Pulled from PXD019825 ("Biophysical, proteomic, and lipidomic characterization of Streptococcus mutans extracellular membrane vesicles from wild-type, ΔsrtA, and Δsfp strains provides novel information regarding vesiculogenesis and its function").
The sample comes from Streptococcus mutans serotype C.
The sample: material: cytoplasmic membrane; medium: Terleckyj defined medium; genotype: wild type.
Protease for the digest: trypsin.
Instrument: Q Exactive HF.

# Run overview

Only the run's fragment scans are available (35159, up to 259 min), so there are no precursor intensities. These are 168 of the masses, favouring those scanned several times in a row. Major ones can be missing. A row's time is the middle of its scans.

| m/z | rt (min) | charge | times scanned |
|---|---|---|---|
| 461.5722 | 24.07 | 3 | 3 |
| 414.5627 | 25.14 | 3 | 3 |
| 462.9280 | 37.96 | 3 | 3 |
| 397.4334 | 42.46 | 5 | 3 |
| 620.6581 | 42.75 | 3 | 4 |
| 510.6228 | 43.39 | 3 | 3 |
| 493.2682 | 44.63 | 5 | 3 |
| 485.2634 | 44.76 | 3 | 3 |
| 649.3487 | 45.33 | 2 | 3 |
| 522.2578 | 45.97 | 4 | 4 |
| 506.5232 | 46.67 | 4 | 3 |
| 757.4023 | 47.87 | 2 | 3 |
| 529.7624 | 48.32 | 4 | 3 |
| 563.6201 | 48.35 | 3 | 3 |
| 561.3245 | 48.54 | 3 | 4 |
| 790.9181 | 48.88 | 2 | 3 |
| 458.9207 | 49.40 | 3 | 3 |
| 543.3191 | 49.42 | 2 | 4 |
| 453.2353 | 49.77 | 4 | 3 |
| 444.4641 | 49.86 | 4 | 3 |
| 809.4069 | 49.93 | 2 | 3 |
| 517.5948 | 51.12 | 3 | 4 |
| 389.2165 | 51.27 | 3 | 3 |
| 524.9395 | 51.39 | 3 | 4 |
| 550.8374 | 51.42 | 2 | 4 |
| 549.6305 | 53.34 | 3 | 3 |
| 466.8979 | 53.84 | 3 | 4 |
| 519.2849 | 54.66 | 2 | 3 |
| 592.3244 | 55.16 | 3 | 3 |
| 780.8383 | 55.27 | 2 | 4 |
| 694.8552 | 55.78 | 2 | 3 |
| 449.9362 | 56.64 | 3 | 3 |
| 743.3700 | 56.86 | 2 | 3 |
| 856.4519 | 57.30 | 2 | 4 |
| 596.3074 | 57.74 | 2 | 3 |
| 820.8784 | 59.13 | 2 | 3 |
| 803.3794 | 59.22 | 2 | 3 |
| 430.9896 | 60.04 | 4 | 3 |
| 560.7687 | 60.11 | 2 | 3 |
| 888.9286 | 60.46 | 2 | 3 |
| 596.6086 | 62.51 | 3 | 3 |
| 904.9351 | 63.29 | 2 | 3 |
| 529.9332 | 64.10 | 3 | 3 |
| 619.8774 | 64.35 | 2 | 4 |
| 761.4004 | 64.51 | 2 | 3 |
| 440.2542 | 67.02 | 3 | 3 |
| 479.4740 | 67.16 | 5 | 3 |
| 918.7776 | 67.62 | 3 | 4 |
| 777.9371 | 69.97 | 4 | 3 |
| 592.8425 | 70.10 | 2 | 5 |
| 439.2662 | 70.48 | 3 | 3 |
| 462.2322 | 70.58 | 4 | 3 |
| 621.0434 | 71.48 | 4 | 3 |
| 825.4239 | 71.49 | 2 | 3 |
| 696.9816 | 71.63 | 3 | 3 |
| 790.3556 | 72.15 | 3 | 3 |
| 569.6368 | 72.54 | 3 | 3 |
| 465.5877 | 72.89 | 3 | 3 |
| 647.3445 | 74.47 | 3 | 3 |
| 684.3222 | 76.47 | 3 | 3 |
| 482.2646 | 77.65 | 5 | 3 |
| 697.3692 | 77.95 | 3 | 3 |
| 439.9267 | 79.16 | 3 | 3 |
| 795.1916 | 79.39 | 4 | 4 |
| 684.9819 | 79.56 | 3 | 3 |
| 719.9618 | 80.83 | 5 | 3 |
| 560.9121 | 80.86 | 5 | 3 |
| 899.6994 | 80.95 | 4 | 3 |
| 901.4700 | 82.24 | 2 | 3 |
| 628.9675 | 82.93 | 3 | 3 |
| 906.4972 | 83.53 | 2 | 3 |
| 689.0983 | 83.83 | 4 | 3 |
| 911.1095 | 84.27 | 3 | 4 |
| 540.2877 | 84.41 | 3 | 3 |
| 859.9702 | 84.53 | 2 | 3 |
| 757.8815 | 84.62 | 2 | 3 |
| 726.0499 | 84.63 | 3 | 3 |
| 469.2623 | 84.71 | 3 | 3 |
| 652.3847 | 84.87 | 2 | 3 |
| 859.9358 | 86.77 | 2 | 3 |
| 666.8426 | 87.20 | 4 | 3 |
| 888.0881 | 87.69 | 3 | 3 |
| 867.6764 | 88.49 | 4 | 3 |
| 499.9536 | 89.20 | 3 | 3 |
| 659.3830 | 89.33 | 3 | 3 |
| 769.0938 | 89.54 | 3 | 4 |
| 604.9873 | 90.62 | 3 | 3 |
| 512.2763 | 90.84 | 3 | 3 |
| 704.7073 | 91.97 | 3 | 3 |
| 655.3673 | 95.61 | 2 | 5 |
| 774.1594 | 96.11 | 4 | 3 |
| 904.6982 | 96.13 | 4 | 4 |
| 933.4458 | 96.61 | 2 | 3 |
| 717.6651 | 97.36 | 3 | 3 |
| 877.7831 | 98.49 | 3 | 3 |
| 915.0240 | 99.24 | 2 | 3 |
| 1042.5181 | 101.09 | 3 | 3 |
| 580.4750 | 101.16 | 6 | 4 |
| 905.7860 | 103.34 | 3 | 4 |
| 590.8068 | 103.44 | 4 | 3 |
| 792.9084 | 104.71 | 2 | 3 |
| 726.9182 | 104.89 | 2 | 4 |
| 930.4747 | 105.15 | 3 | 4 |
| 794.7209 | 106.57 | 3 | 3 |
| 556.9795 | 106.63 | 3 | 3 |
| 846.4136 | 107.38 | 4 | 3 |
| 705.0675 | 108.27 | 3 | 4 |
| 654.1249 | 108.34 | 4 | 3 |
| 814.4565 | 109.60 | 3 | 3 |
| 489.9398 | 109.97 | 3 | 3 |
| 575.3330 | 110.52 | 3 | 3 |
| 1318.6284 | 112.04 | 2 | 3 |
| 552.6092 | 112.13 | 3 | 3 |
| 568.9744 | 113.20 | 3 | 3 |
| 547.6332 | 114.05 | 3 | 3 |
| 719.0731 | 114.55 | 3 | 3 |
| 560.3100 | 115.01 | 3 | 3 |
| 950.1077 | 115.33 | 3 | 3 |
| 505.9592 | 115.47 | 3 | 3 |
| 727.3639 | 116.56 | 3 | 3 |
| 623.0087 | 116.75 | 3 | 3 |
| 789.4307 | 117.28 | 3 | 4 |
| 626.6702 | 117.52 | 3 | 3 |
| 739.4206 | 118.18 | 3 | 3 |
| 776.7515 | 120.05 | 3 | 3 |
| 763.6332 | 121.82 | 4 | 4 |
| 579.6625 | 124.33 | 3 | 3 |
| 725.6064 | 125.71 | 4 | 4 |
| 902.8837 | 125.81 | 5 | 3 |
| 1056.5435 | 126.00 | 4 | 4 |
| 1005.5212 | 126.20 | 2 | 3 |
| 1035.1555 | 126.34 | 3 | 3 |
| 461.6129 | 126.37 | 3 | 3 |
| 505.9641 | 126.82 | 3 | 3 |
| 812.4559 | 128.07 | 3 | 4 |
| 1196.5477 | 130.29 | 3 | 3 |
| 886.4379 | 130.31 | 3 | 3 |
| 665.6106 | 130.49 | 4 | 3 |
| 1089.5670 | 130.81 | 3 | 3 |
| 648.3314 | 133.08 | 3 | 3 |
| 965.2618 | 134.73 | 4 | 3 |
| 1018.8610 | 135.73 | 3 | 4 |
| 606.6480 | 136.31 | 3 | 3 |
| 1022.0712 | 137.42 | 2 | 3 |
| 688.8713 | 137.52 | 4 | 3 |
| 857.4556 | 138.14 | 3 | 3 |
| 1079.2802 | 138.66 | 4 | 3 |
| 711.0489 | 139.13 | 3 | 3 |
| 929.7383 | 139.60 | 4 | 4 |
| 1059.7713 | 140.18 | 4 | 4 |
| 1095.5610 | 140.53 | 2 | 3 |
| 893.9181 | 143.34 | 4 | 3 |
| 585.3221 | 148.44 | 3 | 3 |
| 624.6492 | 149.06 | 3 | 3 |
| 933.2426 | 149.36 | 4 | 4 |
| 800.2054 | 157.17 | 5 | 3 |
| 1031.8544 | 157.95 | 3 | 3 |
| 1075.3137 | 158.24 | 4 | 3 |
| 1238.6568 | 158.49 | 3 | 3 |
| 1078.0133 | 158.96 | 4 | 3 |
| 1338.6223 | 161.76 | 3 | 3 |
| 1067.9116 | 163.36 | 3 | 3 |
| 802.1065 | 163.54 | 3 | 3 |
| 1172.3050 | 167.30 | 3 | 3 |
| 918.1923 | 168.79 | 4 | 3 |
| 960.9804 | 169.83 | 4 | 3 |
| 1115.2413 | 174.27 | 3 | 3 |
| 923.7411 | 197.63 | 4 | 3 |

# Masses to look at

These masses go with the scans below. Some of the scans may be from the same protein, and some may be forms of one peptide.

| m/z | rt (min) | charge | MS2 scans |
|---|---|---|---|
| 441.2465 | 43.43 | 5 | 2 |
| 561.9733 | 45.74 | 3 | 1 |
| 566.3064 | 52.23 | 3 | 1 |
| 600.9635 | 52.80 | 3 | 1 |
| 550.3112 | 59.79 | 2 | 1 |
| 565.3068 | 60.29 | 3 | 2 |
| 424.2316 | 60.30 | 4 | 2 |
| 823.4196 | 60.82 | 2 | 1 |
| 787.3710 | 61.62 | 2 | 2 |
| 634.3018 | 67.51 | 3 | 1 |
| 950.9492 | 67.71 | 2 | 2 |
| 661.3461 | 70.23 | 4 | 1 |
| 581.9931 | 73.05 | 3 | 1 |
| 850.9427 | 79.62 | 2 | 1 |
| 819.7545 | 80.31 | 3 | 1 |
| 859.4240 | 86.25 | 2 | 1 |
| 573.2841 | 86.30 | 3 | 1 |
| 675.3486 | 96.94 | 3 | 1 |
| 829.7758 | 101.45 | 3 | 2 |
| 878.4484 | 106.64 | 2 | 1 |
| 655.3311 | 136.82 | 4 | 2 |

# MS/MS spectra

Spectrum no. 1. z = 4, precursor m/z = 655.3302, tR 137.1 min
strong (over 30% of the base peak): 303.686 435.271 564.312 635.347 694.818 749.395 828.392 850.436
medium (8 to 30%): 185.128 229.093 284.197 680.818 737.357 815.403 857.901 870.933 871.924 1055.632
Best hit: unassigned

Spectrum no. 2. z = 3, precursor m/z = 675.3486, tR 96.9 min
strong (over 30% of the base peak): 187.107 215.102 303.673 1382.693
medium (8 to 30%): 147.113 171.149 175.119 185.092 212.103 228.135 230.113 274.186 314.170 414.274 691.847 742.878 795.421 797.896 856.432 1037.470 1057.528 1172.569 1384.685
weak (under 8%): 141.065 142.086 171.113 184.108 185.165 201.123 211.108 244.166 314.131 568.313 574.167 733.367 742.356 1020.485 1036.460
Best hit: DVVVQTPLDFDRYLSEK
Estimated probability: 0.90
Not ruled out: none
Source protein: L-threonine dehydratase (ilvA, A0AAX1K1M0)
Peak identities:
- 147.11: y1
- 187.11: a2
- 201.12: LS internal
- 212.10: QT-18 internal
- 215.10: b2
- 228.14: VQ internal
- 230.11: QT internal
- 314.17: b3
- 691.85: y11^2
- 733.37: y12-18^2
- 797.90: y13-17^2
- 1057.53: y8
- 1382.69: y11

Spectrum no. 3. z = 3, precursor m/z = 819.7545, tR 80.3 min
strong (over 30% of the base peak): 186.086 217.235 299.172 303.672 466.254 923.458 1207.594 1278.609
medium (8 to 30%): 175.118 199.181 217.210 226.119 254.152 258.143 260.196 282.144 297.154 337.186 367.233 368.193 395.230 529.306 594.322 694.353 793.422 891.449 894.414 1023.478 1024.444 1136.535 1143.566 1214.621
Best hit: QGIIAEPAGAASIAALEEM[Oxidation]KDDIK
Estimated probability: 0.90
Not ruled out: none
Source protein: L-threonine dehydratase (ilvA, A0AAX1K1M0)
Peak identities:
- 186.09: b2
- 226.12: PAG internal
- 260.20: y2
- 282.14: b3-17
- 297.15: PAGA internal
- 299.17: b3
- 368.19: PAGAA internal
- 395.23: b4-17
- 594.32: b6-18
- 891.45: b10-17
- 894.41: y7
- 923.46: y18^2
- 1023.48: y8
- 1136.54: y9
- 1207.59: y10
- 1214.62: y11-64
- 1278.61: y11

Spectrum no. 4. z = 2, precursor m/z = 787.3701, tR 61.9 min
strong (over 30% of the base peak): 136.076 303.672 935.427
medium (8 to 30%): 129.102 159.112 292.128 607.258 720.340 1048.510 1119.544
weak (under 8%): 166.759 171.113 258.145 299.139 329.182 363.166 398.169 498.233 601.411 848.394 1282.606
Best hit: GAYYAISQLSDEEK
Estimated probability: 0.99
Not ruled out: none
Source protein: L-threonine dehydratase (ilvA, A0AAX1K1M0)
Peak identities:
- 129.10: y1-18
- 136.08: imm(Y)
- 258.15: y2-18
- 292.13: b3
- 329.18: ISQ internal
- 398.17: AYY internal
- 607.26: y5
- 720.34: y6
- 848.39: y7
- 935.43: y8
- 1048.51: y9
- 1119.54: y10
- 1282.61: y11

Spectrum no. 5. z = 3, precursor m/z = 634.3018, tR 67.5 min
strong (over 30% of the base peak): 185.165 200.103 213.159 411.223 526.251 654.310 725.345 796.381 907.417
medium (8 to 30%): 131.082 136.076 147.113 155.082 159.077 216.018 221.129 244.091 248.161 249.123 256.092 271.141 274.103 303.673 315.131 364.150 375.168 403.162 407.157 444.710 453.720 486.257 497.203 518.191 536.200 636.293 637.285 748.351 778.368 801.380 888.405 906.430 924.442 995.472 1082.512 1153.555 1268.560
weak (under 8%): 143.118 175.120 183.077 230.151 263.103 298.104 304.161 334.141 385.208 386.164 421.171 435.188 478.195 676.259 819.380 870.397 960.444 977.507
Best hit: LVGDTFDASAQAAQDYTK
Estimated probability: 0.99
Not ruled out: none
Source protein: L-threonine dehydratase (ilvA, A0AAX1K1M0)
Peak identities:
- 131.08: AS-28 internal
- 136.08: imm(Y)
- 147.11: y1
- 159.08: AS internal
- 185.17: a2
- 200.10: AQ internal
- 213.16: b2
- 221.13: TF-28 internal
- 230.15: y2-18
- 244.09: QD internal
- 248.16: y2
- 249.12: TF internal
- 256.09: GDT-18 internal
- 263.10: FD internal
- 271.14: AQA internal
- 274.10: GDT internal
- 315.13: AQD internal
- 334.14: FDA internal
- 364.15: DTF internal
- 385.21: b4
- 386.16: AAQD internal
- 407.16: QDY internal
- 411.22: y3
- 421.17: GDTF internal
- 435.19: TFDA internal
- 453.72: y8-18^2
- 478.20: AQDY internal
- 486.26: b5
- 526.25: y4
- 636.29: y5-18
- 637.29: y5-17
- 654.31: y5
- 725.35: y6
- 748.35: b7
- 778.37: y7-18
- 796.38: y7
- 801.38: b8-18
- 819.38: b8
- 888.41: b9-18
- 906.43: b9
- 907.42: y8-17
- 924.44: y8
- 995.47: y9
- 1082.51: y10
- 1153.56: y11

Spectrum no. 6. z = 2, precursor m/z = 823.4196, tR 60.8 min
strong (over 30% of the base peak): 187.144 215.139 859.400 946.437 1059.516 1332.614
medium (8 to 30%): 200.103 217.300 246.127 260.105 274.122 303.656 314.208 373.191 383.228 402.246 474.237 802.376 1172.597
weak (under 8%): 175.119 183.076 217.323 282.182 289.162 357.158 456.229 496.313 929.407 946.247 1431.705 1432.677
Best hit: TIVC[Carbamidomethyl]IISGGNNDINR
Estimated probability: 0.99
Not ruled out: none
Source protein: L-threonine dehydratase (ilvA, A0AAX1K1M0)
Peak identities:
- 175.12: y1
- 187.14: a2
- 215.14: b2
- 246.13: C[Carbamidomethyl]I-28 internal
- 260.11: VC[Carbamidomethyl] internal
- 274.12: C[Carbamidomethyl]I internal
- 289.16: y2
- 314.21: b3
- 373.19: IVC[Carbamidomethyl] internal
- 402.25: y3
- 456.23: b4-18
- 474.24: b4
- 802.38: y7
- 859.40: y8
- 929.41: y9-17
- 946.44: y9
- 1059.52: y10
- 1172.60: y11
- 1332.61: y12
- 1431.71: y13

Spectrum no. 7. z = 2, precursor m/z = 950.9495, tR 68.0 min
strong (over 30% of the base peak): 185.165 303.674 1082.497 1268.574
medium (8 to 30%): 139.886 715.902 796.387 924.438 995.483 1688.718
Same neutral mass as scan 5, in a different charge state. Shared peaks include scan 5's y7, y8, y9 and y10.
Best hit: LVGDTFDASAQAAQDYTK
Estimated probability: 0.90
Not ruled out: none
Source protein: L-threonine dehydratase (ilvA, A0AAX1K1M0)
Peak identities:
- 185.17: a2
- 796.39: y7
- 924.44: y8
- 995.48: y9
- 1082.50: y10
- 1268.57: y12
- 1688.72: y16

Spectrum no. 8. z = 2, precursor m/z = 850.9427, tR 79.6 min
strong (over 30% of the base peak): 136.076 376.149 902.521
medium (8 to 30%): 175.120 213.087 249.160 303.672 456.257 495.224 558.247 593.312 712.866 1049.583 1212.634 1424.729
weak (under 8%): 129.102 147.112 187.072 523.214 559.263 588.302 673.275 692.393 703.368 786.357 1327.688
Best hit: YLPDYFPLVHPSPR
Estimated probability: 0.99
Not ruled out: none
Source protein: Uracil-DNA glycosylase family protein (IGS65_002125, A0AAX1K3S6)
Peak identities:
- 136.08: imm(Y)
- 175.12: y1
- 213.09: PD internal
- 249.16: a2
- 376.15: PDY internal
- 456.26: y4
- 593.31: y5
- 692.39: y6
- 712.87: y12^2
- 902.52: y8
- 1049.58: y9
- 1212.63: y10
- 1327.69: y11
- 1424.73: y12

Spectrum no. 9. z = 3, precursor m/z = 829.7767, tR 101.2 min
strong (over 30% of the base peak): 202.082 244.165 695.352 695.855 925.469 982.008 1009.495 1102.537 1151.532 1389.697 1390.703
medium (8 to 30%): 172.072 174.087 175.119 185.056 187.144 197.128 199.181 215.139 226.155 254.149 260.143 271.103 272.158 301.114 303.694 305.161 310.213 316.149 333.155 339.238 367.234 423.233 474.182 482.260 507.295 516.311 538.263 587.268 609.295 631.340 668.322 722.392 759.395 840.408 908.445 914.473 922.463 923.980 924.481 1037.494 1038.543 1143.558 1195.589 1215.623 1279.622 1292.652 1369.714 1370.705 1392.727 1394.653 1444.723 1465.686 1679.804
Best hit: GTGPVLIGITLADKNDYQDLIDR
Estimated probability: 0.99
Not ruled out: none
Source protein: L-threonine dehydratase (ilvA, A0AAX1K1M0)
Peak identities:
- 175.12: y1
- 254.15: GPV internal
- 272.16: GIT internal
- 310.21: PVL internal
- 367.23: GPVL internal
- 507.30: b6-18
- 516.31: y4
- 631.34: y5
- 759.40: y6
- 840.41: y14^2
- 922.46: y7
- 925.47: y16^2
- 982.01: y17^2
- 1037.49: y8
- 1038.54: y18^2
- 1151.53: y9
- 1279.62: y10
- 1394.65: y11
- 1465.69: y12
- 1679.80: y14
Probable co-eluting peptide: NSSSFSDLMKPPSVTGELADFTR (3+), giving b2 202.08, y3 423.23, y4 538.26, y5 609.30, y8 908.45, y9 1009.50, y11 1195.59, y12 1292.65, y13 1389.70

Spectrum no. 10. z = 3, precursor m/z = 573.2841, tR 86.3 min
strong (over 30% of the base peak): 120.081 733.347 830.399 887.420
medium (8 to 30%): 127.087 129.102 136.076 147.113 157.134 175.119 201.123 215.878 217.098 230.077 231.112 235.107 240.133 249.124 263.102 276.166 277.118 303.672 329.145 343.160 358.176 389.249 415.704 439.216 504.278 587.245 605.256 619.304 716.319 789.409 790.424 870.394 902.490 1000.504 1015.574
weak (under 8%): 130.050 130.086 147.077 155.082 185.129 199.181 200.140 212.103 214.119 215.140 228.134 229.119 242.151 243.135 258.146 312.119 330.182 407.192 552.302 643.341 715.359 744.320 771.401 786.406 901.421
Best hit: EFVNDILGPNDDITR
Estimated probability: 0.99
Not ruled out: none
Source protein: L-threonine dehydratase (ilvA, A0AAX1K1M0)
Peak identities:
- 120.08: imm(F)
- 127.09: GP-28 internal
- 155.08: GP internal
- 175.12: y1
- 201.12: DI-28 internal
- 212.10: PN internal
- 214.12: VN internal
- 215.14: IT internal
- 229.12: DI internal
- 230.08: ND internal
- 249.12: a2
- 276.17: y2
- 277.12: b2
- 329.15: VND internal
- 343.16: NDI internal
- 358.18: b3-18
- 389.25: y3
- 407.19: y7-17^2
- 415.70: y7^2
- 504.28: y4
- 587.25: b5-18
- 605.26: b5
- 619.30: y5
- 716.32: y6-17
- 733.35: y6
- 830.40: y7
- 870.39: y8-17
- 887.42: y8
- 1000.50: y9

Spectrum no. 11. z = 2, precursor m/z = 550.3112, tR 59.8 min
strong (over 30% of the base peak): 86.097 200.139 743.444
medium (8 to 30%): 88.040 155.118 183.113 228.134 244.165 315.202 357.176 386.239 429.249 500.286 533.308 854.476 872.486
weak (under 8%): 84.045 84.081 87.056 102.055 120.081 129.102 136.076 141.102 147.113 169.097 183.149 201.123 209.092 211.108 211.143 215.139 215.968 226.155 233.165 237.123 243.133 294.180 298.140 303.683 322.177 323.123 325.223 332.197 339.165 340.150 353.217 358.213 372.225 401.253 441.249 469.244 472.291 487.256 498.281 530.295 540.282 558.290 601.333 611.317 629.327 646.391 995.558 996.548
Best hit: NIEPLFAAPK
Estimated probability: 0.99
Not ruled out: none
Source protein: Uracil-DNA glycosylase family protein (IGS65_002125, A0AAX1K3S6)
Peak identities:
- 84.05: imm(E-18)
- 84.08: imm(K-17)
- 86.10: imm(L/I)
- 87.06: a1
- 102.06: imm(E)
- 120.08: imm(F)
- 129.10: y1-18
- 141.10: AP-28 internal
- 147.11: y1
- 169.10: AP internal
- 183.15: PL-28 internal
- 200.14: a2
- 211.11: b2-17
- 211.14: PL internal
- 215.14: IE-28 internal
- 226.16: y2-18
- 228.13: b2
- 243.13: IE internal
- 244.17: y2
- 315.20: y3
- 332.20: LFA internal
- 339.17: b3-18
- 340.15: b3-17
- 357.18: b3
- 358.21: PLF internal
- 372.23: y7^2
- 386.24: y4
- 429.25: PLFA internal
- 487.26: EPLF internal
- 500.29: PLFAA internal
- 533.31: y5
- 646.39: y6
- 743.44: y7
- 854.48: y8-18
- 872.49: y8

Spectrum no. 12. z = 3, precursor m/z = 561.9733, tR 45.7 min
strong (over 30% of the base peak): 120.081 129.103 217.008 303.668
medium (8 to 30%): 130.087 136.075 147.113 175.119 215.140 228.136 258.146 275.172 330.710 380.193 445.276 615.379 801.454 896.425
Best hit: LEHIDKFADGIAVQK
Estimated probability: 0.90
Not ruled out: none
Source protein: L-threonine dehydratase (ilvA, A0AAX1K1M0)
Peak identities:
- 120.08: imm(F)
- 129.10: y1-18
- 130.09: y1-17
- 147.11: y1
- 215.14: a2
- 258.15: y2-17
- 275.17: y2
- 380.19: b3
- 445.28: y4
- 615.38: y6
- 801.45: y8

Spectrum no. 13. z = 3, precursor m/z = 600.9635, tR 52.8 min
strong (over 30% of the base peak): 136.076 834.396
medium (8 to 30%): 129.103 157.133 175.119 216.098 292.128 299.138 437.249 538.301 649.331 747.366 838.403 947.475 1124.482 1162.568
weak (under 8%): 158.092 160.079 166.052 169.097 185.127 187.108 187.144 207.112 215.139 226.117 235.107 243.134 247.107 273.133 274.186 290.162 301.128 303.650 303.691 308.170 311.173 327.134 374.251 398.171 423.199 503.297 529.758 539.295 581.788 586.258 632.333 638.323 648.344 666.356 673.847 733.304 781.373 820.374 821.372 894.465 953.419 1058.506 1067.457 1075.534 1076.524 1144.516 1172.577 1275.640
Against scan 4, this peptide measures about 227.14 Da heavier. Recurring here: scan 4's b3. Shifted by that mass: scan 4's y5 to 834.40 (y7 here), y6 to 947.48 (y8 here), y7 to 1075.53 (y9 here), y8 to 1162.57 (y10 here), y9 to 1275.64 (y11 here).
Best hit: GAYYAISQLSDEEKAR
Estimated probability: 0.99
Not ruled out: none
Source protein: L-threonine dehydratase (ilvA, A0AAX1K1M0)
Peak identities:
- 136.08: imm(Y)
- 157.13: AI-28 internal
- 158.09: y1-17
- 175.12: y1
- 185.13: AI internal
- 207.11: AY-28 internal
- 216.10: SQ internal
- 235.11: AY internal
- 292.13: b3
- 299.14: YY-28 internal
- 327.13: YY internal
- 374.25: y3
- 398.17: AYY internal
- 503.30: y4
- 529.76: y9-17^2
- 581.79: y10^2
- 632.33: y5
- 638.32: y11^2
- 673.85: y12^2
- 747.37: y6
- 834.40: y7
- 947.48: y8
- 1058.51: y9-17
- 1075.53: y9
- 1162.57: y10
- 1275.64: y11

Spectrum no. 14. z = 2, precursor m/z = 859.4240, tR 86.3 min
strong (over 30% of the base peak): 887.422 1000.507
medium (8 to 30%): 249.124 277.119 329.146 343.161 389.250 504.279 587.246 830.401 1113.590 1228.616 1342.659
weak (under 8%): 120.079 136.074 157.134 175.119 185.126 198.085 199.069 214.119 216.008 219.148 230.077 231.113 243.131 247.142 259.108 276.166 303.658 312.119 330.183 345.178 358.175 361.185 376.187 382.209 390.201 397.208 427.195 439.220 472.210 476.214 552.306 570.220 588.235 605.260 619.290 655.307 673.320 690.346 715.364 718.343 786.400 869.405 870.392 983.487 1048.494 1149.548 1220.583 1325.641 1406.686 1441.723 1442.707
Same neutral mass as scan 10, at another charge and at about the same time. Recurring here: scan 10's b5, y1, y2, y3, y4, y7, y8 and y9.
Best hit: EFVNDILGPNDDITR
Estimated probability: 0.99
Not ruled out: none
Source protein: L-threonine dehydratase (ilvA, A0AAX1K1M0)
Peak identities:
- 120.08: imm(F)
- 175.12: y1
- 214.12: VN internal
- 230.08: ND internal
- 249.12: a2
- 259.11: b2-18
- 276.17: y2
- 277.12: b2
- 329.15: VND internal
- 343.16: NDI internal
- 358.18: b3-18
- 361.19: FVN internal
- 376.19: b3
- 382.21: LGPN internal
- 389.25: y3
- 476.21: FVND internal
- 504.28: y4
- 587.25: b5-18
- 588.24: b5-17
- 605.26: b5
- 690.35: a6
- 718.34: b6
- 830.40: y7
- 869.41: y8-18
- 870.39: y8-17
- 887.42: y8
- 983.49: y9-17
- 1000.51: y9
- 1113.59: y10
- 1228.62: y11
- 1325.64: y12-17
- 1342.66: y12
- 1441.72: y13
Probable co-eluting peptide: ALQSVATFDAYIYEK (2+), giving y3 439.22, y4 552.31, y5 715.36, y6 786.40, y8 1048.49, y9 1149.55, y10 1220.58, y12 1406.69

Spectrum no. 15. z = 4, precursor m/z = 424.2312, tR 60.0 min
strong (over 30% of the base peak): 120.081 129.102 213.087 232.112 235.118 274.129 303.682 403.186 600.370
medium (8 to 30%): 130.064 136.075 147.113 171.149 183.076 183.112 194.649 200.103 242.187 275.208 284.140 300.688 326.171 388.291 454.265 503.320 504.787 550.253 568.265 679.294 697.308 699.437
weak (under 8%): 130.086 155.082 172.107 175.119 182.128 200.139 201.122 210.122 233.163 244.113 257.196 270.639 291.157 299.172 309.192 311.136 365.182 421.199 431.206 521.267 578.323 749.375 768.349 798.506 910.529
Best hit: HPWFEAQVVPDLKK
Estimated probability: 0.99
Not ruled out: none
Source protein: Uracil-DNA glycosylase family protein (IGS65_002125, A0AAX1K3S6)
Peak identities:
- 120.08: imm(F)
- 129.10: y1-18
- 130.09: y1-17
- 147.11: y1
- 172.11: AQ-28 internal
- 194.65: y3^2
- 200.10: AQ internal
- 213.09: PD internal
- 235.12: b2
- 242.19: LK internal
- 257.20: y2-18
- 275.21: y2
- 284.14: PW internal
- 299.17: AQV internal
- 300.69: y5^2
- 326.17: PDL internal
- 388.29: y3
- 403.19: b3-18
- 421.20: b3
- 431.21: PWF internal
- 454.27: PDLK internal
- 503.32: y4
- 550.25: b4-18
- 568.27: b4
- 600.37: y5
- 679.29: b5-18
- 697.31: b5
- 699.44: y6
- 768.35: b6
- 798.51: y7

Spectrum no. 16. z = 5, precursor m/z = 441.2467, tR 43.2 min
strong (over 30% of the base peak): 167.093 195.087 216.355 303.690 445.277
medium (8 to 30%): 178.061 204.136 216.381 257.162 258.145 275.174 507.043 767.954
Best hit: GHPVKLEHIDKFADGIAVQK
Estimated probability: 0.60
Not ruled out: none
Source protein: L-threonine dehydratase (ilvA, A0AAX1K1M0), if the peptide is right
Peak identities:
- 167.09: a2
- 195.09: b2
- 257.16: y2-18
- 258.15: y2-17
- 275.17: y2
- 445.28: y4

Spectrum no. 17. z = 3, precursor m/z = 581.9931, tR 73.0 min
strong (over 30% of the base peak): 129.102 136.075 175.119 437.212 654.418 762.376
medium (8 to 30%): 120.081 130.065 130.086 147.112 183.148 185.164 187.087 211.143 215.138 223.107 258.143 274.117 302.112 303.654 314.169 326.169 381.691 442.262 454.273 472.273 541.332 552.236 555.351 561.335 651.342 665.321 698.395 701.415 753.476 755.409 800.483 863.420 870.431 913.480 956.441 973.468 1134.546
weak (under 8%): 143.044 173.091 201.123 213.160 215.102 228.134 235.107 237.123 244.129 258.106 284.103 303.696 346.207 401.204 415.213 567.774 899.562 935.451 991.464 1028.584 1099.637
Best hit: VLKDVVVQTPLDFDR
Estimated probability: 0.99
Not ruled out: none
Source protein: L-threonine dehydratase (ilvA, A0AAX1K1M0)
Peak identities:
- 120.08: imm(F)
- 175.12: y1
- 183.15: PL-28 internal
- 185.16: a2
- 211.14: PL internal
- 213.16: b2
- 215.10: DV internal
- 228.13: VQ internal
- 244.13: KD internal
- 314.17: DVV internal
- 326.17: PLD internal
- 381.69: y6^2
- 437.21: y3
- 442.26: KDVV internal
- 552.24: y4
- 555.35: b5
- 654.42: b6
- 665.32: y5
- 753.48: b7
- 762.38: y6
- 863.42: y7
- 973.47: y8-18
Probable co-eluting peptide: DWEITAEVVTKPEVK (3+), giving y1 147.11, b2 302.11, y4 472.27, y6 701.42, y7 800.48, y10 1099.64

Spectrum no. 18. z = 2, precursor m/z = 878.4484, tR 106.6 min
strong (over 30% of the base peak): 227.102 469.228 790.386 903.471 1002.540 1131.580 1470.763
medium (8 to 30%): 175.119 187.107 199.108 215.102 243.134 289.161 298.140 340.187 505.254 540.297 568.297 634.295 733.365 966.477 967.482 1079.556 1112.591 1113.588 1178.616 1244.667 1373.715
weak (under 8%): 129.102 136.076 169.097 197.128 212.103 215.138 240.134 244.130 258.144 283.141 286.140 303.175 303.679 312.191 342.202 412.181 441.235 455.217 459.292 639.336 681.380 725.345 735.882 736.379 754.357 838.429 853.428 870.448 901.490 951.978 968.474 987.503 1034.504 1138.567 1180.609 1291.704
Best hit: DVAPEIEVIGVEAMGAR
Estimated probability: 0.99
Not ruled out: none
Source protein: L-threonine dehydratase (ilvA, A0AAX1K1M0)
Peak identities:
- 169.10: AP internal
- 175.12: y1
- 187.11: a2
- 199.11: PE-28 internal
- 215.10: b2
- 215.14: EI-28 internal
- 227.10: PE internal
- 243.13: EI internal
- 258.14: a3
- 286.14: b3
- 298.14: APE internal
- 303.18: y3
- 340.19: PEI internal
- 342.20: IEV internal
- 469.23: PEIE internal
- 505.25: y5
- 568.30: PEIEV internal
- 634.30: y6
- 681.38: PEIEVI internal
- 733.37: y7
- 735.88: y14^2
- 736.38: y14^2 M+1
- 754.36: b7
- 790.39: y8
- 853.43: b8
- 903.47: y9
- 1002.54: y10
- 1131.58: y11
- 1244.67: y12
- 1373.72: y13
- 1470.76: y14

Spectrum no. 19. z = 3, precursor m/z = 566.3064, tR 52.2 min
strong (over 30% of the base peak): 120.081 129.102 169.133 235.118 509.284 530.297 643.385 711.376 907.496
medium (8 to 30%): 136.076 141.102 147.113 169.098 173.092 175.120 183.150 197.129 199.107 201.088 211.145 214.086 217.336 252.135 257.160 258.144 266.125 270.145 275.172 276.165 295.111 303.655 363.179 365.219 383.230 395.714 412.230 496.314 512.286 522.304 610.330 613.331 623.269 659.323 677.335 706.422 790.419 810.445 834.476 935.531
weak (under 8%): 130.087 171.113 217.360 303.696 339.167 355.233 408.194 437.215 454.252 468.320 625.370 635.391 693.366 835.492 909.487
Best hit: IPATIFM[Oxidation]PVTTPHQK
Estimated probability: 0.98
Not ruled out: none
Source protein: L-threonine dehydratase (ilvA, A0AAX1K1M0)
Peak identities:
- 120.08: imm(F)
- 129.10: y1-18
- 130.09: y1-17
- 141.10: PA-28 internal
- 147.11: y1
- 169.10: PA internal
- 169.13: PV-28 internal
- 171.11: TP-28 internal
- 173.09: AT internal
- 183.15: a2
- 197.13: PV internal
- 199.11: TP internal
- 211.15: b2
- 235.12: PH internal
- 252.14: PAT-18 internal
- 257.16: y2-18
- 258.14: y2-17
- 266.13: HQ internal
- 270.15: PAT internal
- 275.17: y2
- 295.11: FM[Oxidation] internal
- 355.23: a4
- 363.18: PHQ internal
- 365.22: b4-18
- 383.23: b4
- 408.19: IFM[Oxidation] internal
- 412.23: y3
- 437.22: TTPH internal
- 454.25: y8^2
- 468.32: a5
- 496.31: b5
- 509.28: y4
- 530.30: PATIF internal
- 610.33: y5
- 625.37: b6-18
- 643.39: b6
- 677.34: PATIFM[Oxidation] internal
- 693.37: y6-18
- 711.38: y6
- 790.42: b7
- 810.45: y7
- 907.50: y8

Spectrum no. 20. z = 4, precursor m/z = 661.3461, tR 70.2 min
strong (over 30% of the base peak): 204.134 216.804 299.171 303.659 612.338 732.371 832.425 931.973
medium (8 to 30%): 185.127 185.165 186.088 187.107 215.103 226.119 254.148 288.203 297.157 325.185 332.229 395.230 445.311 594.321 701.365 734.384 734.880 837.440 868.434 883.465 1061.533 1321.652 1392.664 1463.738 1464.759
Relative to scan 3, the neutral mass is about 185.11 Da heavier. Recurring here: scan 3's b2 and b3. Moved by the same mass: that scan's y2 to 445.31 (y4 here), y9 to 1321.65 (y11 here), y11 to 1463.74 (y13 here).
Best hit: QGIIAEPAGAASIAALEEM[Oxidation]KDDIKGK
Estimated probability: 0.90
Not ruled out: none
Source protein: L-threonine dehydratase (ilvA, A0AAX1K1M0)
Peak identities:
- 185.13: IA internal
- 186.09: b2
- 187.11: y2-17
- 204.13: y2
- 226.12: PAG internal
- 297.16: PAGA internal
- 299.17: b3
- 332.23: y3
- 395.23: b4-17
- 445.31: y4
- 594.32: b6-18
- 612.34: b6
- 732.37: y13^2
- 832.43: y15^2
- 837.44: b9
- 931.97: y18^2
- 1061.53: y9-18
- 1321.65: y11
- 1463.74: y13

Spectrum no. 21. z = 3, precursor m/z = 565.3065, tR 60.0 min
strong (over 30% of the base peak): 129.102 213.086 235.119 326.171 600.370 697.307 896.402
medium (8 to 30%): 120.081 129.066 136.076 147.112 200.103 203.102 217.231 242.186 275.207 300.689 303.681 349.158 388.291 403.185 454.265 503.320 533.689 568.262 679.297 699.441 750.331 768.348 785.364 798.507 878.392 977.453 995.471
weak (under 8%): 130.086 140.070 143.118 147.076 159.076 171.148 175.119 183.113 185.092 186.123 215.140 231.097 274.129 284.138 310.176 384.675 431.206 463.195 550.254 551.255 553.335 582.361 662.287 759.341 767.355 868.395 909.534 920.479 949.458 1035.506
The same neutral mass as scan 15, in a different charge state and at about the same time. Shared peaks include scan 15's y1, y2, y3, y4, y5, y5^2, y6 and y7.
Best hit: HPWFEAQVVPDLKK
Estimated probability: 0.99
Not ruled out: none
Source protein: Uracil-DNA glycosylase family protein (IGS65_002125, A0AAX1K3S6)
Peak identities:
- 120.08: imm(F)
- 129.10: y1-18
- 130.09: y1-17
- 147.11: y1
- 185.09: PD-28 internal
- 200.10: AQ internal
- 213.09: PD internal
- 235.12: b2
- 242.19: LK internal
- 275.21: y2
- 284.14: PW internal
- 300.69: y5^2
- 326.17: PDL internal
- 349.16: b5^2
- 384.68: b6^2
- 388.29: y3
- 403.19: b3-18
- 431.21: PWF internal
- 454.27: PDLK internal
- 463.20: WFE internal
- 503.32: y4
- 550.25: b4-18
- 568.26: b4
- 582.36: y5-18
- 600.37: y5
- 679.30: b5-18
- 697.31: b5
- 699.44: y6
- 750.33: b6-18
- 759.34: PWFEAQ internal
- 768.35: b6
- 798.51: y7
- 878.39: b7-18
- 896.40: b7
- 909.53: y8-17
- 977.45: b8-18
- 995.47: b8

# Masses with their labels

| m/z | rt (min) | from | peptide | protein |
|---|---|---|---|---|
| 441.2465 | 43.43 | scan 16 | GHPVKLEHIDKFADGIAVQK (uncertain) | ilvA, if the peptide is right |
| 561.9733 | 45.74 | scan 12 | LEHIDKFADGIAVQK | ilvA |
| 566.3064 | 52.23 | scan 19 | IPATIFM[Oxidation]PVTTPHQK | ilvA |
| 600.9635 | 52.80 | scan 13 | GAYYAISQLSDEEKAR | ilvA |
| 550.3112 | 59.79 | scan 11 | NIEPLFAAPK | Uracil-DNA glycosylase family protein (A0AAX1K3S6) |
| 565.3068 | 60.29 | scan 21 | HPWFEAQVVPDLKK | Uracil-DNA glycosylase family protein (A0AAX1K3S6) |
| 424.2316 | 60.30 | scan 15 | HPWFEAQVVPDLKK | Uracil-DNA glycosylase family protein (A0AAX1K3S6) |
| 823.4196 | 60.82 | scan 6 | TIVC[Carbamidomethyl]IISGGNNDINR | ilvA |
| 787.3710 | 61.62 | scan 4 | GAYYAISQLSDEEK | ilvA |
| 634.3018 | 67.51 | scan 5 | LVGDTFDASAQAAQDYTK | ilvA |
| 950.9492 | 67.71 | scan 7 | LVGDTFDASAQAAQDYTK | ilvA |
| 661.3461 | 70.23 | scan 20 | QGIIAEPAGAASIAALEEM[Oxidation]KDDIKGK | ilvA |
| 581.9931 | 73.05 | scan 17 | VLKDVVVQTPLDFDR | ilvA |
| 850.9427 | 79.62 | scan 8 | YLPDYFPLVHPSPR | Uracil-DNA glycosylase family protein (A0AAX1K3S6) |
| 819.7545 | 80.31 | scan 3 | QGIIAEPAGAASIAALEEM[Oxidation]KDDIK | ilvA |
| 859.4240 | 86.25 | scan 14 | EFVNDILGPNDDITR | ilvA |
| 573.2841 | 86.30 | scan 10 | EFVNDILGPNDDITR | ilvA |
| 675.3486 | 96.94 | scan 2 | DVVVQTPLDFDRYLSEK | ilvA |
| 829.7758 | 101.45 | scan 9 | GTGPVLIGITLADKNDYQDLIDR | ilvA |
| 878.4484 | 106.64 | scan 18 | DVAPEIEVIGVEAMGAR | ilvA |
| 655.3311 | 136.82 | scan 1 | unlabelled | - |

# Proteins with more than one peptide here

- Scans 2, 3, 4, 5, 6, 7, 9, 10, 12, 13, 14, 17, 18, 19 and 20: 13 peptides of L-threonine dehydratase (ilvA, A0AAX1K1M0). These scans cover residues 13-32, 54-69, 92-106, 122-139, 198-214, 228-242, 277-317, 348-362 and 372-394 of its 416 residues. Scan 16 may belong here too.
- Scans 8, 11, 15 and 21: 3 peptides of Uracil-DNA glycosylase family protein (IGS65_002125, A0AAX1K3S6). These scans cover residues 24-33, 152-165 and 173-186 of its 195 residues.